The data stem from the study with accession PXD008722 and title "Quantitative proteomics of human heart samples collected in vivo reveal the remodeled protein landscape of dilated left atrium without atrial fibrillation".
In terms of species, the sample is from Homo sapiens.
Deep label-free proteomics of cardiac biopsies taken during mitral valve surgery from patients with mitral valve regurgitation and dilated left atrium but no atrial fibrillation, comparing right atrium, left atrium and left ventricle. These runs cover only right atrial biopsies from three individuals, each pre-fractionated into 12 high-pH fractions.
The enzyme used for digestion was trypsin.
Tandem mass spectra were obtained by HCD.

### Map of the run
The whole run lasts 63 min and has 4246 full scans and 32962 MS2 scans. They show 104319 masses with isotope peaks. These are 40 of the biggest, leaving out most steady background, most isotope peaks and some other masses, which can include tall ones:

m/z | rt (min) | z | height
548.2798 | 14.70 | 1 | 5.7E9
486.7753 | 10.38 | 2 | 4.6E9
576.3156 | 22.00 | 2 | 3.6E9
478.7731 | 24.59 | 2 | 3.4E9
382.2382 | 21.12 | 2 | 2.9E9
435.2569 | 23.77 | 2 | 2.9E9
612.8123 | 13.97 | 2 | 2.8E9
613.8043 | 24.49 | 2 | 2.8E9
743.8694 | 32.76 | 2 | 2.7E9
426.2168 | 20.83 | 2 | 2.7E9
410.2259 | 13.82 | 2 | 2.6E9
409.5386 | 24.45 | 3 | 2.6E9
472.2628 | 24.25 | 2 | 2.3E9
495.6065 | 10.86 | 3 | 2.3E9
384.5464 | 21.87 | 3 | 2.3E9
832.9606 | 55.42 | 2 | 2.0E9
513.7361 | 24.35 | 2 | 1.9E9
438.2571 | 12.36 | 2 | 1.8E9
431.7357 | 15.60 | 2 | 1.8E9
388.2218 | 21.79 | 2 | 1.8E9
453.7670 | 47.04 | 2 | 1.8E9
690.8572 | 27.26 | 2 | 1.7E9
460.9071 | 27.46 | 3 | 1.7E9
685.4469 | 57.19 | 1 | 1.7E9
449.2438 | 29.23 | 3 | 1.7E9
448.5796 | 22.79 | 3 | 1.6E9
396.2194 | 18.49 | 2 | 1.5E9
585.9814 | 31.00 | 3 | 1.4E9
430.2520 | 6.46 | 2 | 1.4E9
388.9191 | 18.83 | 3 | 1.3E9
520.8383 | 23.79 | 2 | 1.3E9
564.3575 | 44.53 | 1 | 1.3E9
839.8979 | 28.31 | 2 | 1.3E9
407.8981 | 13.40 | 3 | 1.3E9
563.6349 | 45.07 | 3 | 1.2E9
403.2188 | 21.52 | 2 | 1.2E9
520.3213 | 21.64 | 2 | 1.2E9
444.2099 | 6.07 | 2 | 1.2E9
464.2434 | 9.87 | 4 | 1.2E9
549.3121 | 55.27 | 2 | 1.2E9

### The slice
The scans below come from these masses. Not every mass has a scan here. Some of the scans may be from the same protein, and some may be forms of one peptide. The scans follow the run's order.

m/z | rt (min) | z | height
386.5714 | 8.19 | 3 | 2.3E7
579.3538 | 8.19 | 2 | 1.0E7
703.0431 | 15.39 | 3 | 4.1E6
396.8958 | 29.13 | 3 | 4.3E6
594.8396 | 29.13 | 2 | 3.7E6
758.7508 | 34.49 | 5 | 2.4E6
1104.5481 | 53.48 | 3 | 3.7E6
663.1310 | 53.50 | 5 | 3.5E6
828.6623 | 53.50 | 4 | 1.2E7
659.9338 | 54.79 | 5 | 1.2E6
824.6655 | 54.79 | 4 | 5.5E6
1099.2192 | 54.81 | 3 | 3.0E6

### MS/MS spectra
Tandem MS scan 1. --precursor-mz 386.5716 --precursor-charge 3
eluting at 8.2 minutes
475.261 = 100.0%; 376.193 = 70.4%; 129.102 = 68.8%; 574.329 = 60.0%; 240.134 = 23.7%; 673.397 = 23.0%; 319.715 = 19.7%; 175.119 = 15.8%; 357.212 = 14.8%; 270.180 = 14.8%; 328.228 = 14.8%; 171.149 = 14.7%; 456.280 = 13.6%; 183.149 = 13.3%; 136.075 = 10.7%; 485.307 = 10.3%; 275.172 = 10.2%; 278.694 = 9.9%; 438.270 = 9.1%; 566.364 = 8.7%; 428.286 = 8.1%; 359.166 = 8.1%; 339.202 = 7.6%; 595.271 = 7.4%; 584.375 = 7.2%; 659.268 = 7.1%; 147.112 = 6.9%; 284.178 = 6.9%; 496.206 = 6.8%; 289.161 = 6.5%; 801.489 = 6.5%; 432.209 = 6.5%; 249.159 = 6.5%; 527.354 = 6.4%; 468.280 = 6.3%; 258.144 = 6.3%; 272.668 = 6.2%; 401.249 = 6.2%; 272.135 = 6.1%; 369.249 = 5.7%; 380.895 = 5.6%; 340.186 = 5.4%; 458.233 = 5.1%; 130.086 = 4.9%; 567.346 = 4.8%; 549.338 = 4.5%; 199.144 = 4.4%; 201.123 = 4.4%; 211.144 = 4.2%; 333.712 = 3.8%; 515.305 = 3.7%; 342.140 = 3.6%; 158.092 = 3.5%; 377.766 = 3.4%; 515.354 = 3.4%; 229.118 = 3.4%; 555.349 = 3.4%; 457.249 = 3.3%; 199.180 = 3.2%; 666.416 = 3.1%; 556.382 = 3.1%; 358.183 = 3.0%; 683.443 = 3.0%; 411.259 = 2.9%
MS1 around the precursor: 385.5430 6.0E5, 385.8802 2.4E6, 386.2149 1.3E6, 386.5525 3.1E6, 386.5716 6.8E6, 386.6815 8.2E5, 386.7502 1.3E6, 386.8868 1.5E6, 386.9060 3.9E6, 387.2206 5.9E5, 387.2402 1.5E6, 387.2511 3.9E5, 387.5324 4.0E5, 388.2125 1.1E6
Candidate peptides:
* KVEKVVVSNR | almost certain, 99%
Peaks accounted for:
475.261 = 100.0% (y4); 376.193 = 70.4% (y3); 129.102 = 68.8% (none); 574.329 = 60.0% (y5); 240.134 = 23.7% (int EK-H2O); 673.397 = 23.0% (y6); 319.715 = 19.7% (none); 175.119 = 15.8% (y1); 357.212 = 14.8% (b3); 270.180 = 14.8% (none); 328.228 = 14.8% (none); 171.149 = 14.7% (int VV-CO); 456.280 = 13.6% (int VEKV); 183.149 = 13.3% (none); 136.075 = 10.7% (none); 485.307 = 10.3% (b4); 275.172 = 10.2% (none); 278.694 = 9.9% (none); 438.270 = 9.1% (none); 566.364 = 8.7% (b5-H2O); 428.286 = 8.1% (none); 359.166 = 8.1% (y3-NH3); 339.202 = 7.6% (b3-H2O); 595.271 = 7.4% (none); 584.375 = 7.2% (b5); 659.268 = 7.1% (none); 147.112 = 6.9% (none); 284.178 = 6.9% (b5-NH3 2+); 496.206 = 6.8% (none); 289.161 = 6.5% (y2); 801.489 = 6.5% (y7); 432.209 = 6.5% (none); 249.159 = 6.5% (none); 527.354 = 6.4% (none); 468.280 = 6.3% (b4-NH3); 258.144 = 6.3% (int EK); 272.668 = 6.2% (none); 401.249 = 6.2% (y7 2+); 272.135 = 6.1% (y2-NH3); 369.249 = 5.7% (none); 380.895 = 5.6% (p-NH3 3+); 340.186 = 5.4% (b3-NH3); 458.233 = 5.1% (y4-NH3); 130.086 = 4.9% (none); 567.346 = 4.8% (b5-NH3); 549.338 = 4.5% (none); 199.144 = 4.4% (int VV); 201.123 = 4.4% (int VE-CO); 211.144 = 4.2% (b2-NH3); 333.712 = 3.8% (b6-NH3 2+); 515.305 = 3.7% (y9 2+); 342.140 = 3.6% (none); 158.092 = 3.5% (y1-NH3); 377.766 = 3.4% (none); 515.354 = 3.4% (none); 229.118 = 3.4% (int VE); 555.349 = 3.4% (none); 457.249 = 3.3% (y4-H2O); 199.180 = 3.2% (none); 666.416 = 3.1% (b6-NH3); 556.382 = 3.1% (a5); 358.183 = 3.0% (y3-H2O); 683.443 = 3.0% (b6); 411.259 = 2.9% (none)

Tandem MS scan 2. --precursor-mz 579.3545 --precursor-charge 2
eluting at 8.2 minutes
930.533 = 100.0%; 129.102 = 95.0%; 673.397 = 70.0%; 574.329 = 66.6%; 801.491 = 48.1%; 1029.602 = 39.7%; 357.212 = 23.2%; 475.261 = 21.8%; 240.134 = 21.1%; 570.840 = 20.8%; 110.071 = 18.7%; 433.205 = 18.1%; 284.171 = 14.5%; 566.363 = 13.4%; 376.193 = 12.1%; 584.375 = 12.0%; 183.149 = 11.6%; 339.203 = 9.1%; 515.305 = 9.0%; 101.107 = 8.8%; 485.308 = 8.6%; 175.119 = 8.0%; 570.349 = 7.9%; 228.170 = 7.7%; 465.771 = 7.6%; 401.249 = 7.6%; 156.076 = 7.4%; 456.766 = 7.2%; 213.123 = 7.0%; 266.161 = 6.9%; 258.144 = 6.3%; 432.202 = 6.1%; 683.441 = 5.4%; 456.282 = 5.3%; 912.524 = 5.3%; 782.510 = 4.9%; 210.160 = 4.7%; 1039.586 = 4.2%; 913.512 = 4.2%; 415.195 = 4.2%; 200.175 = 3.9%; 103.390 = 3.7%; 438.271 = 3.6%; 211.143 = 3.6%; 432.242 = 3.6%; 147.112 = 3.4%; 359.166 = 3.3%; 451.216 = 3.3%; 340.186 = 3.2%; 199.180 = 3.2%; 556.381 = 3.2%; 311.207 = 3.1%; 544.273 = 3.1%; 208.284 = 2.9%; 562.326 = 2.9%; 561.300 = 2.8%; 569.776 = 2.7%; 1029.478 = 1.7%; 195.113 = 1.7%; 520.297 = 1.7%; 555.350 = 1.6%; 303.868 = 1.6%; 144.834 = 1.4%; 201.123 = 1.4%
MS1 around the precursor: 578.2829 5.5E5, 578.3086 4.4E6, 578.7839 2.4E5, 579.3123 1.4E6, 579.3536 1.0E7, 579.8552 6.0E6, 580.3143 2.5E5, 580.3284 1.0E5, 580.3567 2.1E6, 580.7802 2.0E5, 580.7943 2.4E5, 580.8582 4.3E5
The same neutral mass as scan 1, in a different charge state and at about the same time. Recurring here: that scan's y1, y3, y4, y5, y6, y7, y7 2+ and y9 2+.
Candidate peptides:
* KVEKVVVSNR | almost certain, 99%
Peaks accounted for:
930.533 = 100.0% (y8); 129.102 = 95.0% (none); 673.397 = 70.0% (y6); 574.329 = 66.6% (y5); 801.491 = 48.1% (y7); 1029.602 = 39.7% (y9); 357.212 = 23.2% (b3); 475.261 = 21.8% (y4); 240.134 = 21.1% (int EK-H2O); 570.840 = 20.8% (p-NH3 2+); 110.071 = 18.7% (none); 433.205 = 18.1% (none); 284.171 = 14.5% (none); 566.363 = 13.4% (b5-H2O); 376.193 = 12.1% (y3); 584.375 = 12.0% (b5); 183.149 = 11.6% (none); 339.203 = 9.1% (b3-H2O); 515.305 = 9.0% (y9 2+); 101.107 = 8.8% (a1); 485.308 = 8.6% (b4); 175.119 = 8.0% (y1); 570.349 = 7.9% (p-H2O 2+); 228.170 = 7.7% (b2); 465.771 = 7.6% (y8 2+); 401.249 = 7.6% (y7 2+); 156.076 = 7.4% (none); 456.766 = 7.2% (y8-H2O 2+); 213.123 = 7.0% (none); 266.161 = 6.9% (none); 258.144 = 6.3% (int EK); 432.202 = 6.1% (none); 683.441 = 5.4% (b6); 456.282 = 5.3% (int VEKV); 912.524 = 5.3% (y8-H2O); 782.510 = 4.9% (b7); 210.160 = 4.7% (b2-H2O); 1039.586 = 4.2% (none); 913.512 = 4.2% (y8-NH3); 415.195 = 4.2% (none); 200.175 = 3.9% (a2); 103.390 = 3.7% (none); 438.271 = 3.6% (none); 211.143 = 3.6% (b2-NH3); 432.242 = 3.6% (none); 147.112 = 3.4% (none); 359.166 = 3.3% (y3-NH3); 451.216 = 3.3% (none); 340.186 = 3.2% (b3-NH3); 199.180 = 3.2% (none); 556.381 = 3.2% (a5); 311.207 = 3.1% (none); 544.273 = 3.1% (none); 208.284 = 2.9% (none); 562.326 = 2.9% (none); 561.300 = 2.8% (none); 569.776 = 2.7% (none); 1029.478 = 1.7% (none); 195.113 = 1.7% (none); 520.297 = 1.7% (none); 555.350 = 1.6% (none); 303.868 = 1.6% (none); 144.834 = 1.4% (none); 201.123 = 1.4% (none)

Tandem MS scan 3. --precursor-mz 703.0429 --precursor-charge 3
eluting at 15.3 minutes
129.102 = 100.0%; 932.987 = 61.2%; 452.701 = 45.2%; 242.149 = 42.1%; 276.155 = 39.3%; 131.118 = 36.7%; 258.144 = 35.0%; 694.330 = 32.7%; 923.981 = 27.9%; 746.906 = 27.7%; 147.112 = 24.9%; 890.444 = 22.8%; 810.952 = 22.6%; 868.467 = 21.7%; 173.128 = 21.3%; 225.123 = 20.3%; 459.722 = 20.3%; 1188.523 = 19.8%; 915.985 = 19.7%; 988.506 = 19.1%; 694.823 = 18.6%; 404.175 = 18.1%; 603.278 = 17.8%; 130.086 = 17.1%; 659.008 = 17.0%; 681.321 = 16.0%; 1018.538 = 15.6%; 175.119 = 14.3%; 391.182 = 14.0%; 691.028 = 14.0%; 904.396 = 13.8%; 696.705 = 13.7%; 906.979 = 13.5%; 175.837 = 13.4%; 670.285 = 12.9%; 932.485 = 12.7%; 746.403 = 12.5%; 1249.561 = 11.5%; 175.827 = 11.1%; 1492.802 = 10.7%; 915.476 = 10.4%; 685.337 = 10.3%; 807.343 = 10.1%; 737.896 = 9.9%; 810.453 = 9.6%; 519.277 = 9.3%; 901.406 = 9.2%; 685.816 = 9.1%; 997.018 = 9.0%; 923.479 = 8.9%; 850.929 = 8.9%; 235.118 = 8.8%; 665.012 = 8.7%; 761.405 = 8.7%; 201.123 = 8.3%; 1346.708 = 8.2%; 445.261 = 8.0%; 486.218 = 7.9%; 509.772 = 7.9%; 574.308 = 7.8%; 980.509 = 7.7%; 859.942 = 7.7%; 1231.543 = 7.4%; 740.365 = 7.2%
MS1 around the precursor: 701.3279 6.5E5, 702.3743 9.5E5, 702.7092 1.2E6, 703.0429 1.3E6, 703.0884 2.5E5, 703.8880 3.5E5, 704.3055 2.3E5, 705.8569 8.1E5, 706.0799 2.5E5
Candidate peptides:
* LSGDIHLFRQEHRQIEK at M+1 | more likely than not, 80%
Peaks accounted for:
129.102 = 100.0% (y1-H2O); 932.987 = 61.2% (none); 452.701 = 45.2% (none); 242.149 = 42.1% (none); 276.155 = 39.3% (y2); 131.118 = 36.7% (none); 258.144 = 35.0% (b3); 694.330 = 32.7% (none); 923.981 = 27.9% (none); 746.906 = 27.7% (none); 147.112 = 24.9% (y1); 890.444 = 22.8% (none); 810.952 = 22.6% (none); 868.467 = 21.7% (none); 173.128 = 21.3% (a2); 225.123 = 20.3% (none); 459.722 = 20.3% (none); 1188.523 = 19.8% (none); 915.985 = 19.7% (b15 2+); 988.506 = 19.1% (y16-NH3 2+); 694.823 = 18.6% (none); 404.175 = 18.1% (none); 603.278 = 17.8% (none); 130.086 = 17.1% (y1-NH3); 659.008 = 17.0% (none); 681.321 = 16.0% (none); 1018.538 = 15.6% (none); 175.119 = 14.3% (none); 391.182 = 14.0% (none); 691.028 = 14.0% (none); 904.396 = 13.8% (none); 696.705 = 13.7% (p-H2O 3+); 906.979 = 13.5% (b15-H2O 2+); 175.837 = 13.4% (none); 670.285 = 12.9% (none); 932.485 = 12.7% (none); 746.403 = 12.5% (none); 1249.561 = 11.5% (none); 175.827 = 11.1% (none); 1492.802 = 10.7% (none); 915.476 = 10.4% (none); 685.337 = 10.3% (none); 807.343 = 10.1% (none); 737.896 = 9.9% (none); 810.453 = 9.6% (y6); 519.277 = 9.3% (none); 901.406 = 9.2% (none); 685.816 = 9.1% (none); 997.018 = 9.0% (y16 2+); 923.479 = 8.9% (none); 850.929 = 8.9% (b14-NH3 2+); 235.118 = 8.8% (none); 665.012 = 8.7% (y16 3+); 761.405 = 8.7% (none); 201.123 = 8.3% (b2); 1346.708 = 8.2% (none); 445.261 = 8.0% (none); 486.218 = 7.9% (none); 509.772 = 7.9% (none); 574.308 = 7.8% (none); 980.509 = 7.7% (b16 2+); 859.942 = 7.7% (none); 1231.543 = 7.4% (none); 740.365 = 7.2% (none)

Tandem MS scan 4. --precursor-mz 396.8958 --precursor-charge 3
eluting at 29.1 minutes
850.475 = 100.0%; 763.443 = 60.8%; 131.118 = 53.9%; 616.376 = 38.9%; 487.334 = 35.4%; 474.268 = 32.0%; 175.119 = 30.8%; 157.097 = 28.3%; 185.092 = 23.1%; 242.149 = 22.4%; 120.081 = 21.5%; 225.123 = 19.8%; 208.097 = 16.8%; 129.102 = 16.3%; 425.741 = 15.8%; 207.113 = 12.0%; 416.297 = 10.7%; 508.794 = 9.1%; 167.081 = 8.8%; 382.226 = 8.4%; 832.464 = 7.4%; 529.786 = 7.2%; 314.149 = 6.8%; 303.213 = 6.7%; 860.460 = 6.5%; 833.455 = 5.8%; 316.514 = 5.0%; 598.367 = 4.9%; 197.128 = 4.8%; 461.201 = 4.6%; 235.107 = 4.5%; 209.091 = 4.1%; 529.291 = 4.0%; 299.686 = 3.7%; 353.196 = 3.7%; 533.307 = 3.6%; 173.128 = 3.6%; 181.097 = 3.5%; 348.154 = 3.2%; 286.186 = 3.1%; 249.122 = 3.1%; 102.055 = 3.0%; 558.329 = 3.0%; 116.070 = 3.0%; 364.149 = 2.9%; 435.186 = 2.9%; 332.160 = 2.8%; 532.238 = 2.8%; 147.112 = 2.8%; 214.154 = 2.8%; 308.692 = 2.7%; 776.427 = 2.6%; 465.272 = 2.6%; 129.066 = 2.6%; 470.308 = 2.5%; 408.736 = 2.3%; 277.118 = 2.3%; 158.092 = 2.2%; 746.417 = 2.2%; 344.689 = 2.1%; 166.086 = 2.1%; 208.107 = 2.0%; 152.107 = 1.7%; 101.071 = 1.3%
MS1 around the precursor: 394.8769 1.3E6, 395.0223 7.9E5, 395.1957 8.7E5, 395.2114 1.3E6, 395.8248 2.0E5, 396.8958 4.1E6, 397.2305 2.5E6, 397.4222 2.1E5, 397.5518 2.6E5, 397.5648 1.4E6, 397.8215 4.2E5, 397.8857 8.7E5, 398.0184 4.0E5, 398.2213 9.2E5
Candidate peptides:
* LQPSFEALKR | almost certain, 99%
Peaks accounted for:
850.475 = 100.0% (y7); 763.443 = 60.8% (y6); 131.118 = 53.9% (none); 616.376 = 38.9% (y5); 487.334 = 35.4% (y4); 474.268 = 32.0% (y8 2+); 175.119 = 30.8% (y1); 157.097 = 28.3% (int PS-CO); 185.092 = 23.1% (int PS); 242.149 = 22.4% (b2); 120.081 = 21.5% (imm(F)); 225.123 = 19.8% (b2-NH3); 208.097 = 16.8% (none); 129.102 = 16.3% (none); 425.741 = 15.8% (y7 2+); 207.113 = 12.0% (int SF-CO); 416.297 = 10.7% (y3); 508.794 = 9.1% (none); 167.081 = 8.8% (int PS-H2O); 382.226 = 8.4% (y6 2+); 832.464 = 7.4% (y7-H2O); 529.786 = 7.2% (y9-NH3 2+); 314.149 = 6.8% (int PSF-H2O); 303.213 = 6.7% (y2); 860.460 = 6.5% (none); 833.455 = 5.8% (y7-NH3); 316.514 = 5.0% (y8 3+); 598.367 = 4.9% (y5-H2O); 197.128 = 4.8% (none); 461.201 = 4.6% (int PSFE); 235.107 = 4.5% (int SF); 209.091 = 4.1% (none); 529.291 = 4.0% (y9-H2O 2+); 299.686 = 3.7% (y5-H2O 2+); 353.196 = 3.7% (none); 533.307 = 3.6% (none); 173.128 = 3.6% (none); 181.097 = 3.5% (none); 348.154 = 3.2% (int FEA); 286.186 = 3.1% (y2-NH3); 249.122 = 3.1% (int FE-CO); 102.055 = 3.0% (imm(E)); 558.329 = 3.0% (none); 116.070 = 3.0% (none); 364.149 = 2.9% (int SFE); 435.186 = 2.9% (int SFEA); 332.160 = 2.8% (int PSF); 532.238 = 2.8% (int PSFEA); 147.112 = 2.8% (none); 214.154 = 2.8% (a2); 308.692 = 2.7% (y5 2+); 776.427 = 2.6% (none); 465.272 = 2.6% (none); 129.066 = 2.6% (none); 470.308 = 2.5% (y4-NH3); 408.736 = 2.3% (none); 277.118 = 2.3% (int FE); 158.092 = 2.2% (y1-NH3); 746.417 = 2.2% (y6-NH3); 344.689 = 2.1% (none); 166.086 = 2.1% (none); 208.107 = 2.0% (none); 152.107 = 1.7% (none); 101.071 = 1.3% (imm(Q))

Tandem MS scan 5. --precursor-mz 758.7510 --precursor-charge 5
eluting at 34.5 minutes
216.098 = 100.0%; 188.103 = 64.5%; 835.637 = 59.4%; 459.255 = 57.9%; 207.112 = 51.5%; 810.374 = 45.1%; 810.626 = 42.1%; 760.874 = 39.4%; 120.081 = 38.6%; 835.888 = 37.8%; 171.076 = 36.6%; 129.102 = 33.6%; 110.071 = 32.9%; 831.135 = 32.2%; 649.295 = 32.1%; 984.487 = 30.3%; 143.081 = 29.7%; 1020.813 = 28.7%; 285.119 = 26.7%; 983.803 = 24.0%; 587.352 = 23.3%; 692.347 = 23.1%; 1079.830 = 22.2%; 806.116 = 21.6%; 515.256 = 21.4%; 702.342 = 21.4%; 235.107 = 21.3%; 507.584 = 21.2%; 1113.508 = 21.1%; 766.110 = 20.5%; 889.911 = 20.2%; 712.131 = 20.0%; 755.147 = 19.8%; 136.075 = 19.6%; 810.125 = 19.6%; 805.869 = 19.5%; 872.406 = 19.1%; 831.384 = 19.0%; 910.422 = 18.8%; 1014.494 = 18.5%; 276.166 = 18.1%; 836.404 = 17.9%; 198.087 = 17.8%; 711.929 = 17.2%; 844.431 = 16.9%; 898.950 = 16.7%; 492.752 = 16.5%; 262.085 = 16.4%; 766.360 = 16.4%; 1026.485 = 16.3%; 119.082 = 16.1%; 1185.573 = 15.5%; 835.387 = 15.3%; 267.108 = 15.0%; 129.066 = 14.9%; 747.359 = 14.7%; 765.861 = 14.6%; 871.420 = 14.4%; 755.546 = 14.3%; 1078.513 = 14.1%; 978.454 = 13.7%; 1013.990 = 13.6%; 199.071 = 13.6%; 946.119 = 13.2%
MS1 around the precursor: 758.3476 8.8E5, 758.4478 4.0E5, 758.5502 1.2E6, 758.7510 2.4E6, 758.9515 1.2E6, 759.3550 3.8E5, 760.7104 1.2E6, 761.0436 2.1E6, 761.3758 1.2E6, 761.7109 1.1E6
Candidate peptides:
* NTSFTC[+57.0215]QNEQAHTLETEYIHDETGGSHIKPQSK at M+2 | highly likely, 85%
Peaks accounted for:
216.098 = 100.0% (b2); 188.103 = 64.5% (a2); 835.637 = 59.4% (none); 459.255 = 57.9% (y4); 207.112 = 51.5% (none); 810.374 = 45.1% (none); 810.626 = 42.1% (none); 760.874 = 39.4% (y14 2+); 120.081 = 38.6% (imm(F)); 835.888 = 37.8% (none); 171.076 = 36.6% (none); 129.102 = 33.6% (y1-H2O); 110.071 = 32.9% (imm(H)); 831.135 = 32.2% (none); 649.295 = 32.1% (none); 984.487 = 30.3% (none); 143.081 = 29.7% (none); 1020.813 = 28.7% (none); 285.119 = 26.7% (b3-H2O); 983.803 = 24.0% (y26 3+); 587.352 = 23.3% (y5); 692.347 = 23.1% (y13 2+); 1079.830 = 22.2% (y28 3+); 806.116 = 21.6% (none); 515.256 = 21.4% (none); 702.342 = 21.4% (none); 235.107 = 21.3% (none); 507.584 = 21.2% (y14 3+); 1113.508 = 21.1% (y29 3+); 766.110 = 20.5% (none); 889.911 = 20.2% (none); 712.131 = 20.0% (none); 755.147 = 19.8% (none); 136.075 = 19.6% (imm(Y)); 810.125 = 19.6% (none); 805.869 = 19.5% (none); 872.406 = 19.1% (none); 831.384 = 19.0% (none); 910.422 = 18.8% (none); 1014.494 = 18.5% (y18 2+ M+1); 276.166 = 18.1% (none); 836.404 = 17.9% (y22 3+); 198.087 = 17.8% (b2-H2O); 711.929 = 17.2% (none); 844.431 = 16.9% (none); 898.950 = 16.7% (y16 2+); 492.752 = 16.5% (none); 262.085 = 16.4% (none); 766.360 = 16.4% (none); 1026.485 = 16.3% (y27 3+); 119.082 = 16.1% (none); 1185.573 = 15.5% (y21 2+); 835.387 = 15.3% (none); 267.108 = 15.0% (none); 129.066 = 14.9% (none); 747.359 = 14.7% (none); 765.861 = 14.6% (none); 871.420 = 14.4% (none); 755.546 = 14.3% (none); 1078.513 = 14.1% (y19 2+); 978.454 = 13.7% (none); 1013.990 = 13.6% (y18 2+); 199.071 = 13.6% (b2-NH3); 946.119 = 13.2% (none)

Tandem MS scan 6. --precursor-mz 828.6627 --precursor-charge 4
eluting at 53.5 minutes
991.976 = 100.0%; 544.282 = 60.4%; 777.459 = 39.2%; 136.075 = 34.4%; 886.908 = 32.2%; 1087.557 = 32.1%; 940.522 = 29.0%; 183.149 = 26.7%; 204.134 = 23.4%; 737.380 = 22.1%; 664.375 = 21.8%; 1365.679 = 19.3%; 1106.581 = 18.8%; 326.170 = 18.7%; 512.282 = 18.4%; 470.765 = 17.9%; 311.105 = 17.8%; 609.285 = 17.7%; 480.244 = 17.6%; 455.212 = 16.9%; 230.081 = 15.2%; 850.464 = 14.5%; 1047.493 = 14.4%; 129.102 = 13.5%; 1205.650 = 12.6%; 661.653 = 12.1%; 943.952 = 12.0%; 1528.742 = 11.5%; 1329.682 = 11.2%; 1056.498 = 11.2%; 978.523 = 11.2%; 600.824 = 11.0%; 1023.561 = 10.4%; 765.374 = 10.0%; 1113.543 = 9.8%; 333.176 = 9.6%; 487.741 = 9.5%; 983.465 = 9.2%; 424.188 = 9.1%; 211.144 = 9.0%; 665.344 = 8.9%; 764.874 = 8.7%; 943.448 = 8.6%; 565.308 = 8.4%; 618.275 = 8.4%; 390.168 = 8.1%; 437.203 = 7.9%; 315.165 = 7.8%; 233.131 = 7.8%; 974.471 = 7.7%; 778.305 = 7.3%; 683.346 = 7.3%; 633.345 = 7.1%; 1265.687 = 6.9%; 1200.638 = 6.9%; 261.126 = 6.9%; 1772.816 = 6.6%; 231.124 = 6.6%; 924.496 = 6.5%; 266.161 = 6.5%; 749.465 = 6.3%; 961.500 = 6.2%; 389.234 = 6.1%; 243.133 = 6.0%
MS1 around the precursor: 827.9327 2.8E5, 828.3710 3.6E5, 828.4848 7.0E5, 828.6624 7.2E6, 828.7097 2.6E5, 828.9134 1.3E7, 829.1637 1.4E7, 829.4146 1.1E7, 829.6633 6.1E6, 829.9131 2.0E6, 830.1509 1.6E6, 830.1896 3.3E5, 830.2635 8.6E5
Candidate peptides:
* KHGLEVIYM[+15.9949]IEPIDEYC[+57.0215]VQQLKEFEGK | almost certain, 99%
Peaks accounted for:
991.976 = 100.0% (y16 2+); 544.282 = 60.4% (b9 2+); 777.459 = 39.2% (b7); 136.075 = 34.4% (imm(Y)); 886.908 = 32.2% (y14 2+); 1087.557 = 32.1% (b9); 940.522 = 29.0% (b8); 183.149 = 26.7% (int PI-CO); 204.134 = 23.4% (y2); 737.380 = 22.1% (y6); 664.375 = 21.8% (b6); 1365.679 = 19.3% (y11); 1106.581 = 18.8% (y9); 326.170 = 18.7% (int PID); 512.282 = 18.4% (none); 470.765 = 17.9% (b8 2+); 311.105 = 17.8% (int YM[+15.9949]); 609.285 = 17.7% (y5); 480.244 = 17.6% (y4); 455.212 = 16.9% (int EPID); 230.081 = 15.2% (none); 850.464 = 14.5% (y7); 1047.493 = 14.4% (y17-H2O 2+); 129.102 = 13.5% (y1-H2O); 1205.650 = 12.6% (y10); 661.653 = 12.1% (y16 3+); 943.952 = 12.0% (y15 2+ M+1); 1528.742 = 11.5% (y12); 1329.682 = 11.2% (b11); 1056.498 = 11.2% (y17 2+); 978.523 = 11.2% (y8); 600.824 = 11.0% (b10 2+); 1023.561 = 10.4% (b9-CH4SO); 765.374 = 10.0% (y12 2+ M+1); 1113.543 = 9.8% (none); 333.176 = 9.6% (y3); 487.741 = 9.5% (none); 983.465 = 9.2% (y16-NH3 2+); 424.188 = 9.1% (int IYM[+15.9949]); 211.144 = 9.0% (int PI); 665.344 = 8.9% (b11 2+); 764.874 = 8.7% (y12 2+); 943.448 = 8.6% (y15 2+); 565.308 = 8.4% (b5); 618.275 = 8.4% (int PIDEY); 390.168 = 8.1% (int M[+15.9949]IE); 437.203 = 7.9% (none); 315.165 = 7.8% (y3-H2O); 233.131 = 7.8% (int M[+15.9949]I-CO); 974.471 = 7.7% (none); 778.305 = 7.3% (int PIDEYC[+57.0215]); 683.346 = 7.3% (y11 2+); 633.345 = 7.1% (none); 1265.687 = 6.9% (b11-CH4SO); 1200.638 = 6.9% (b10); 261.126 = 6.9% (int M[+15.9949]I); 1772.816 = 6.6% (y14); 231.124 = 6.6% (none); 924.496 = 6.5% (none); 266.161 = 6.5% (b2); 749.465 = 6.3% (a7); 961.500 = 6.2% (y8-NH3); 389.234 = 6.1% (b7 2+); 243.133 = 6.0% (int LE)

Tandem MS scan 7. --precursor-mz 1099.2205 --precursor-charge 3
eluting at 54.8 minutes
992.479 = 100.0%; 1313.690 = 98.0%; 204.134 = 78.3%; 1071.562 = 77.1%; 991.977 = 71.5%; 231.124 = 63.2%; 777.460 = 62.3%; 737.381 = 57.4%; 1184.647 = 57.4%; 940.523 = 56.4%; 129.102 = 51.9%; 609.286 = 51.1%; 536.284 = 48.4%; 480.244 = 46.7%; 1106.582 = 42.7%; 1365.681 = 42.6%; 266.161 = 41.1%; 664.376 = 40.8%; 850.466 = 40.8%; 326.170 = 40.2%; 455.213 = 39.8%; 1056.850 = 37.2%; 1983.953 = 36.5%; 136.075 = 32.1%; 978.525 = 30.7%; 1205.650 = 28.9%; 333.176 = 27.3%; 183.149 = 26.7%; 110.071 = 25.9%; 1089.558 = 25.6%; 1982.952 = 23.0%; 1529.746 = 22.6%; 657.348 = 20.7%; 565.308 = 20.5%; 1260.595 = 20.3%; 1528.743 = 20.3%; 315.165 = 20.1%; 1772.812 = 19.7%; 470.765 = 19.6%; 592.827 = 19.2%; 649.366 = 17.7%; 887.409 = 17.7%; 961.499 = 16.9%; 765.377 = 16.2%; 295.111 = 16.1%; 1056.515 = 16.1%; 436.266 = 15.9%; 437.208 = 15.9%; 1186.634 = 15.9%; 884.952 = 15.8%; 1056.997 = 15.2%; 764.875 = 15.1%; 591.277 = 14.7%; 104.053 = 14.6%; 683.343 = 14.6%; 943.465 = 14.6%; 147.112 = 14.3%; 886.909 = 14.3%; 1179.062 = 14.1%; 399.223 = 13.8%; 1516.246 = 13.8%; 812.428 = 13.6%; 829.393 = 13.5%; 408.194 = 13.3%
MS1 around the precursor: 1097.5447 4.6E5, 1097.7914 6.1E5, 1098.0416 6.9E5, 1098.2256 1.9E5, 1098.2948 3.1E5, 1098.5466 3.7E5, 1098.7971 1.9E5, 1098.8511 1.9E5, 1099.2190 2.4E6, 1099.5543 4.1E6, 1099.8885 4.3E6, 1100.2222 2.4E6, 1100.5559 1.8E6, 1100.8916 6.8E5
Relative to scan 6, the neutral mass is about 15.98 Da lighter. Shared peaks include that scan's y10, y11, y11 2+, y12, y12 2+, y14, y14 2+ and y16 2+. Shifted by that mass, divided by the ion's charge: scan 6's b9 to 1071.562, b9 2+ to 536.284, b10 to 1184.647, b10 2+ to 592.827, b11 to 1313.690.
Candidate peptides:
* KHGLEVIYMIEPIDEYC[+57.0215]VQQLKEFEGK | almost certain, 99%
Peaks accounted for:
992.479 = 100.0% (y16 2+ M+1); 1313.690 = 98.0% (b11); 204.134 = 78.3% (y2); 1071.562 = 77.1% (b9); 991.977 = 71.5% (y16 2+); 231.124 = 63.2% (none); 777.460 = 62.3% (b7); 737.381 = 57.4% (y6); 1184.647 = 57.4% (b10); 940.523 = 56.4% (b8); 129.102 = 51.9% (y1-H2O); 609.286 = 51.1% (y5); 536.284 = 48.4% (b9 2+); 480.244 = 46.7% (y4); 1106.582 = 42.7% (y9); 1365.681 = 42.6% (y11); 266.161 = 41.1% (b2); 664.376 = 40.8% (b6); 850.466 = 40.8% (y7); 326.170 = 40.2% (int PID); 455.213 = 39.8% (int EPID); 1056.850 = 37.2% (y26 3+ M+1); 1983.953 = 36.5% (y16 M+1); 136.075 = 32.1% (imm(Y)); 978.525 = 30.7% (y8); 1205.650 = 28.9% (y10); 333.176 = 27.3% (y3); 183.149 = 26.7% (none); 110.071 = 25.9% (imm(H)); 1089.558 = 25.6% (y9-NH3); 1982.952 = 23.0% (y16); 1529.746 = 22.6% (y12 M+1); 657.348 = 20.7% (b11 2+); 565.308 = 20.5% (b5); 1260.595 = 20.3% (none); 1528.743 = 20.3% (y12); 315.165 = 20.1% (y3-H2O); 1772.812 = 19.7% (y14); 470.765 = 19.6% (b8 2+); 592.827 = 19.2% (b10 2+); 649.366 = 17.7% (none); 887.409 = 17.7% (y14 2+ M+1); 961.499 = 16.9% (y8-NH3); 765.377 = 16.2% (y12 2+ M+1); 295.111 = 16.1% (int YM); 1056.515 = 16.1% (y26 3+); 436.266 = 15.9% (b4); 437.208 = 15.9% (none); 1186.634 = 15.9% (none); 884.952 = 15.8% (none); 1056.997 = 15.2% (none); 764.875 = 15.1% (y12 2+); 591.277 = 14.7% (y5-H2O); 104.053 = 14.6% (imm(M)); 683.343 = 14.6% (y11 2+); 943.465 = 14.6% (none); 147.112 = 14.3% (y1); 886.909 = 14.3% (y14 2+); 1179.062 = 14.1% (none); 399.223 = 13.8% (int GLEV); 1516.246 = 13.8% (none); 812.428 = 13.6% (none); 829.393 = 13.5% (y13 2+); 408.194 = 13.3% (int IYM)

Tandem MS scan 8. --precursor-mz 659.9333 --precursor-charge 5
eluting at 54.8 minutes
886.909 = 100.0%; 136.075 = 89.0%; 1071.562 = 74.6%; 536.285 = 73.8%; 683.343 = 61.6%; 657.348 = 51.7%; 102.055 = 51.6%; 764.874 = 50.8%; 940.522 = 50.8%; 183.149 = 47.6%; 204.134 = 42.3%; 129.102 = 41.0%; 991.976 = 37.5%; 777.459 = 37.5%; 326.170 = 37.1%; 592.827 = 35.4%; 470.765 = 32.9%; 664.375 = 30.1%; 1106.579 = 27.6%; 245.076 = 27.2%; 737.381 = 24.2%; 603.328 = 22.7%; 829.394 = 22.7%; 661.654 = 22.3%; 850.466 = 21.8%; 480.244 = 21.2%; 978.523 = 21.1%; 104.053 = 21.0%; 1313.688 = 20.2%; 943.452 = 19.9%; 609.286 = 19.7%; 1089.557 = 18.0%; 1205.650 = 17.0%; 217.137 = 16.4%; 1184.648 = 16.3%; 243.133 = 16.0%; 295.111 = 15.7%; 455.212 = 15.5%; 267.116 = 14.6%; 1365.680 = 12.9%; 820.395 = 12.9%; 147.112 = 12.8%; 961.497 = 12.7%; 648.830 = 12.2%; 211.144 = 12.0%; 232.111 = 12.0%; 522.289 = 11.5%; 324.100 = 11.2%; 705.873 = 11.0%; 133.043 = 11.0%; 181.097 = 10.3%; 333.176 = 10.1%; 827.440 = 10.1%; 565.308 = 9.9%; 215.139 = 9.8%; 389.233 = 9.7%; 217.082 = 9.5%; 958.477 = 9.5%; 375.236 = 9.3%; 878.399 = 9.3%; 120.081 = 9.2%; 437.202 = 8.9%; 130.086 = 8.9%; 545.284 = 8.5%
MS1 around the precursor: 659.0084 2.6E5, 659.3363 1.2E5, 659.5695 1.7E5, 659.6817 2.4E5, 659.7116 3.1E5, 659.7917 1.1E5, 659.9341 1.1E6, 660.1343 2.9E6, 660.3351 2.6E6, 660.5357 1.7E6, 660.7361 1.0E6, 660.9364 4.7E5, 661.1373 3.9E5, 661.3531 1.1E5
Same neutral mass as scan 7, in a different charge state and at about the same time. Shared peaks include that scan's y9, y10, y11, y11 2+, y12 2+, y13 2+, y14 2+ and y16 2+.
Candidate peptides:
* KHGLEVIYMIEPIDEYC[+57.0215]VQQLKEFEGK | almost certain, 99%
Peaks accounted for:
886.909 = 100.0% (y14 2+); 136.075 = 89.0% (imm(Y)); 1071.562 = 74.6% (b9); 536.285 = 73.8% (b9 2+); 683.343 = 61.6% (y11 2+); 657.348 = 51.7% (b11 2+); 102.055 = 51.6% (imm(E)); 764.874 = 50.8% (y12 2+); 940.522 = 50.8% (b8); 183.149 = 47.6% (int PI-CO); 204.134 = 42.3% (y2); 129.102 = 41.0% (y1-H2O); 991.976 = 37.5% (y16 2+); 777.459 = 37.5% (b7); 326.170 = 37.1% (int PID); 592.827 = 35.4% (b10 2+); 470.765 = 32.9% (b8 2+); 664.375 = 30.1% (b6); 1106.579 = 27.6% (y9); 245.076 = 27.2% (int DE); 737.381 = 24.2% (y6); 603.328 = 22.7% (y10 2+); 829.394 = 22.7% (y13 2+); 661.654 = 22.3% (y16 3+); 850.466 = 21.8% (y7); 480.244 = 21.2% (y4); 978.523 = 21.1% (y8); 104.053 = 21.0% (imm(M)); 1313.688 = 20.2% (b11); 943.452 = 19.9% (y15 2+); 609.286 = 19.7% (y5); 1089.557 = 18.0% (y9-NH3); 1205.650 = 17.0% (y10); 217.137 = 16.4% (none); 1184.648 = 16.3% (b10); 243.133 = 16.0% (int LE); 295.111 = 15.7% (int YM); 455.212 = 15.5% (int EPID); 267.116 = 14.6% (int YM-CO); 1365.680 = 12.9% (y11); 820.395 = 12.9% (y13-H2O 2+); 147.112 = 12.8% (y1); 961.497 = 12.7% (y8-NH3); 648.830 = 12.2% (b11-NH3 2+); 211.144 = 12.0% (int PI); 232.111 = 12.0% (y4-NH3 2+); 522.289 = 11.5% (none); 324.100 = 11.2% (int YC[+57.0215]); 705.873 = 11.0% (b12 2+); 133.043 = 11.0% (imm(C(cam))); 181.097 = 10.3% (none); 333.176 = 10.1% (y3); 827.440 = 10.1% (none); 565.308 = 9.9% (b5); 215.139 = 9.8% (int LE-CO); 389.233 = 9.7% (b7 2+); 217.082 = 9.5% (int DE-CO); 958.477 = 9.5% (none); 375.236 = 9.3% (none); 878.399 = 9.3% (y14-NH3 2+); 120.081 = 9.2% (imm(F)); 437.202 = 8.9% (none); 130.086 = 8.9% (y1-NH3); 545.284 = 8.5% (y9-NH3 2+)

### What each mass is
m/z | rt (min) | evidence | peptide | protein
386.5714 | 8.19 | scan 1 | KVEKVVVSNR | HSP90AA1
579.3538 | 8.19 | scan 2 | KVEKVVVSNR | HSP90AA1
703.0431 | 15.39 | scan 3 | LSGDIHLFRQEHRQIEK at M+1 (uncertain) | -
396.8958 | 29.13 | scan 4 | LQPSFEALKR | MACF1
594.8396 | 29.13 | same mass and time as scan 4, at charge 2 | LQPSFEALKR | MACF1
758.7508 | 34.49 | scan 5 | NTSFTC[+57.0215]QNEQAHTLETEYIHDETGGSHIKPQSK at M+2 | MACF1
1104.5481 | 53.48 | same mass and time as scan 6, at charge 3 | KHGLEVIYM[+15.9949]IEPIDEYC[+57.0215]VQQLKEFEGK | HSP90AA1
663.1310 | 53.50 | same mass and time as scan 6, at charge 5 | KHGLEVIYM[+15.9949]IEPIDEYC[+57.0215]VQQLKEFEGK | HSP90AA1
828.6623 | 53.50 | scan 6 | KHGLEVIYM[+15.9949]IEPIDEYC[+57.0215]VQQLKEFEGK | HSP90AA1
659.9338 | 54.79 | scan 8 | KHGLEVIYMIEPIDEYC[+57.0215]VQQLKEFEGK | HSP90AA1
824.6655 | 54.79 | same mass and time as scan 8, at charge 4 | KHGLEVIYMIEPIDEYC[+57.0215]VQQLKEFEGK | HSP90AA1
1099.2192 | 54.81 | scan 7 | KHGLEVIYMIEPIDEYC[+57.0215]VQQLKEFEGK | HSP90AA1

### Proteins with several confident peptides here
- Scans 1, 2, 6, 7 and 8: 2 peptides of Heat shock protein HSP 90-alpha (HSP90AA1, P07900). These scans cover residues 513-539 and 582-591 of its 732 residues.
- Scans 4 and 5: 2 peptides of Microtubule-actin cross-linking factor 1, isoforms 1/2/3/4/5 (MACF1, Q9UPN3). These scans cover residues 2170-2202 and 5944-5953 of its 7388 residues.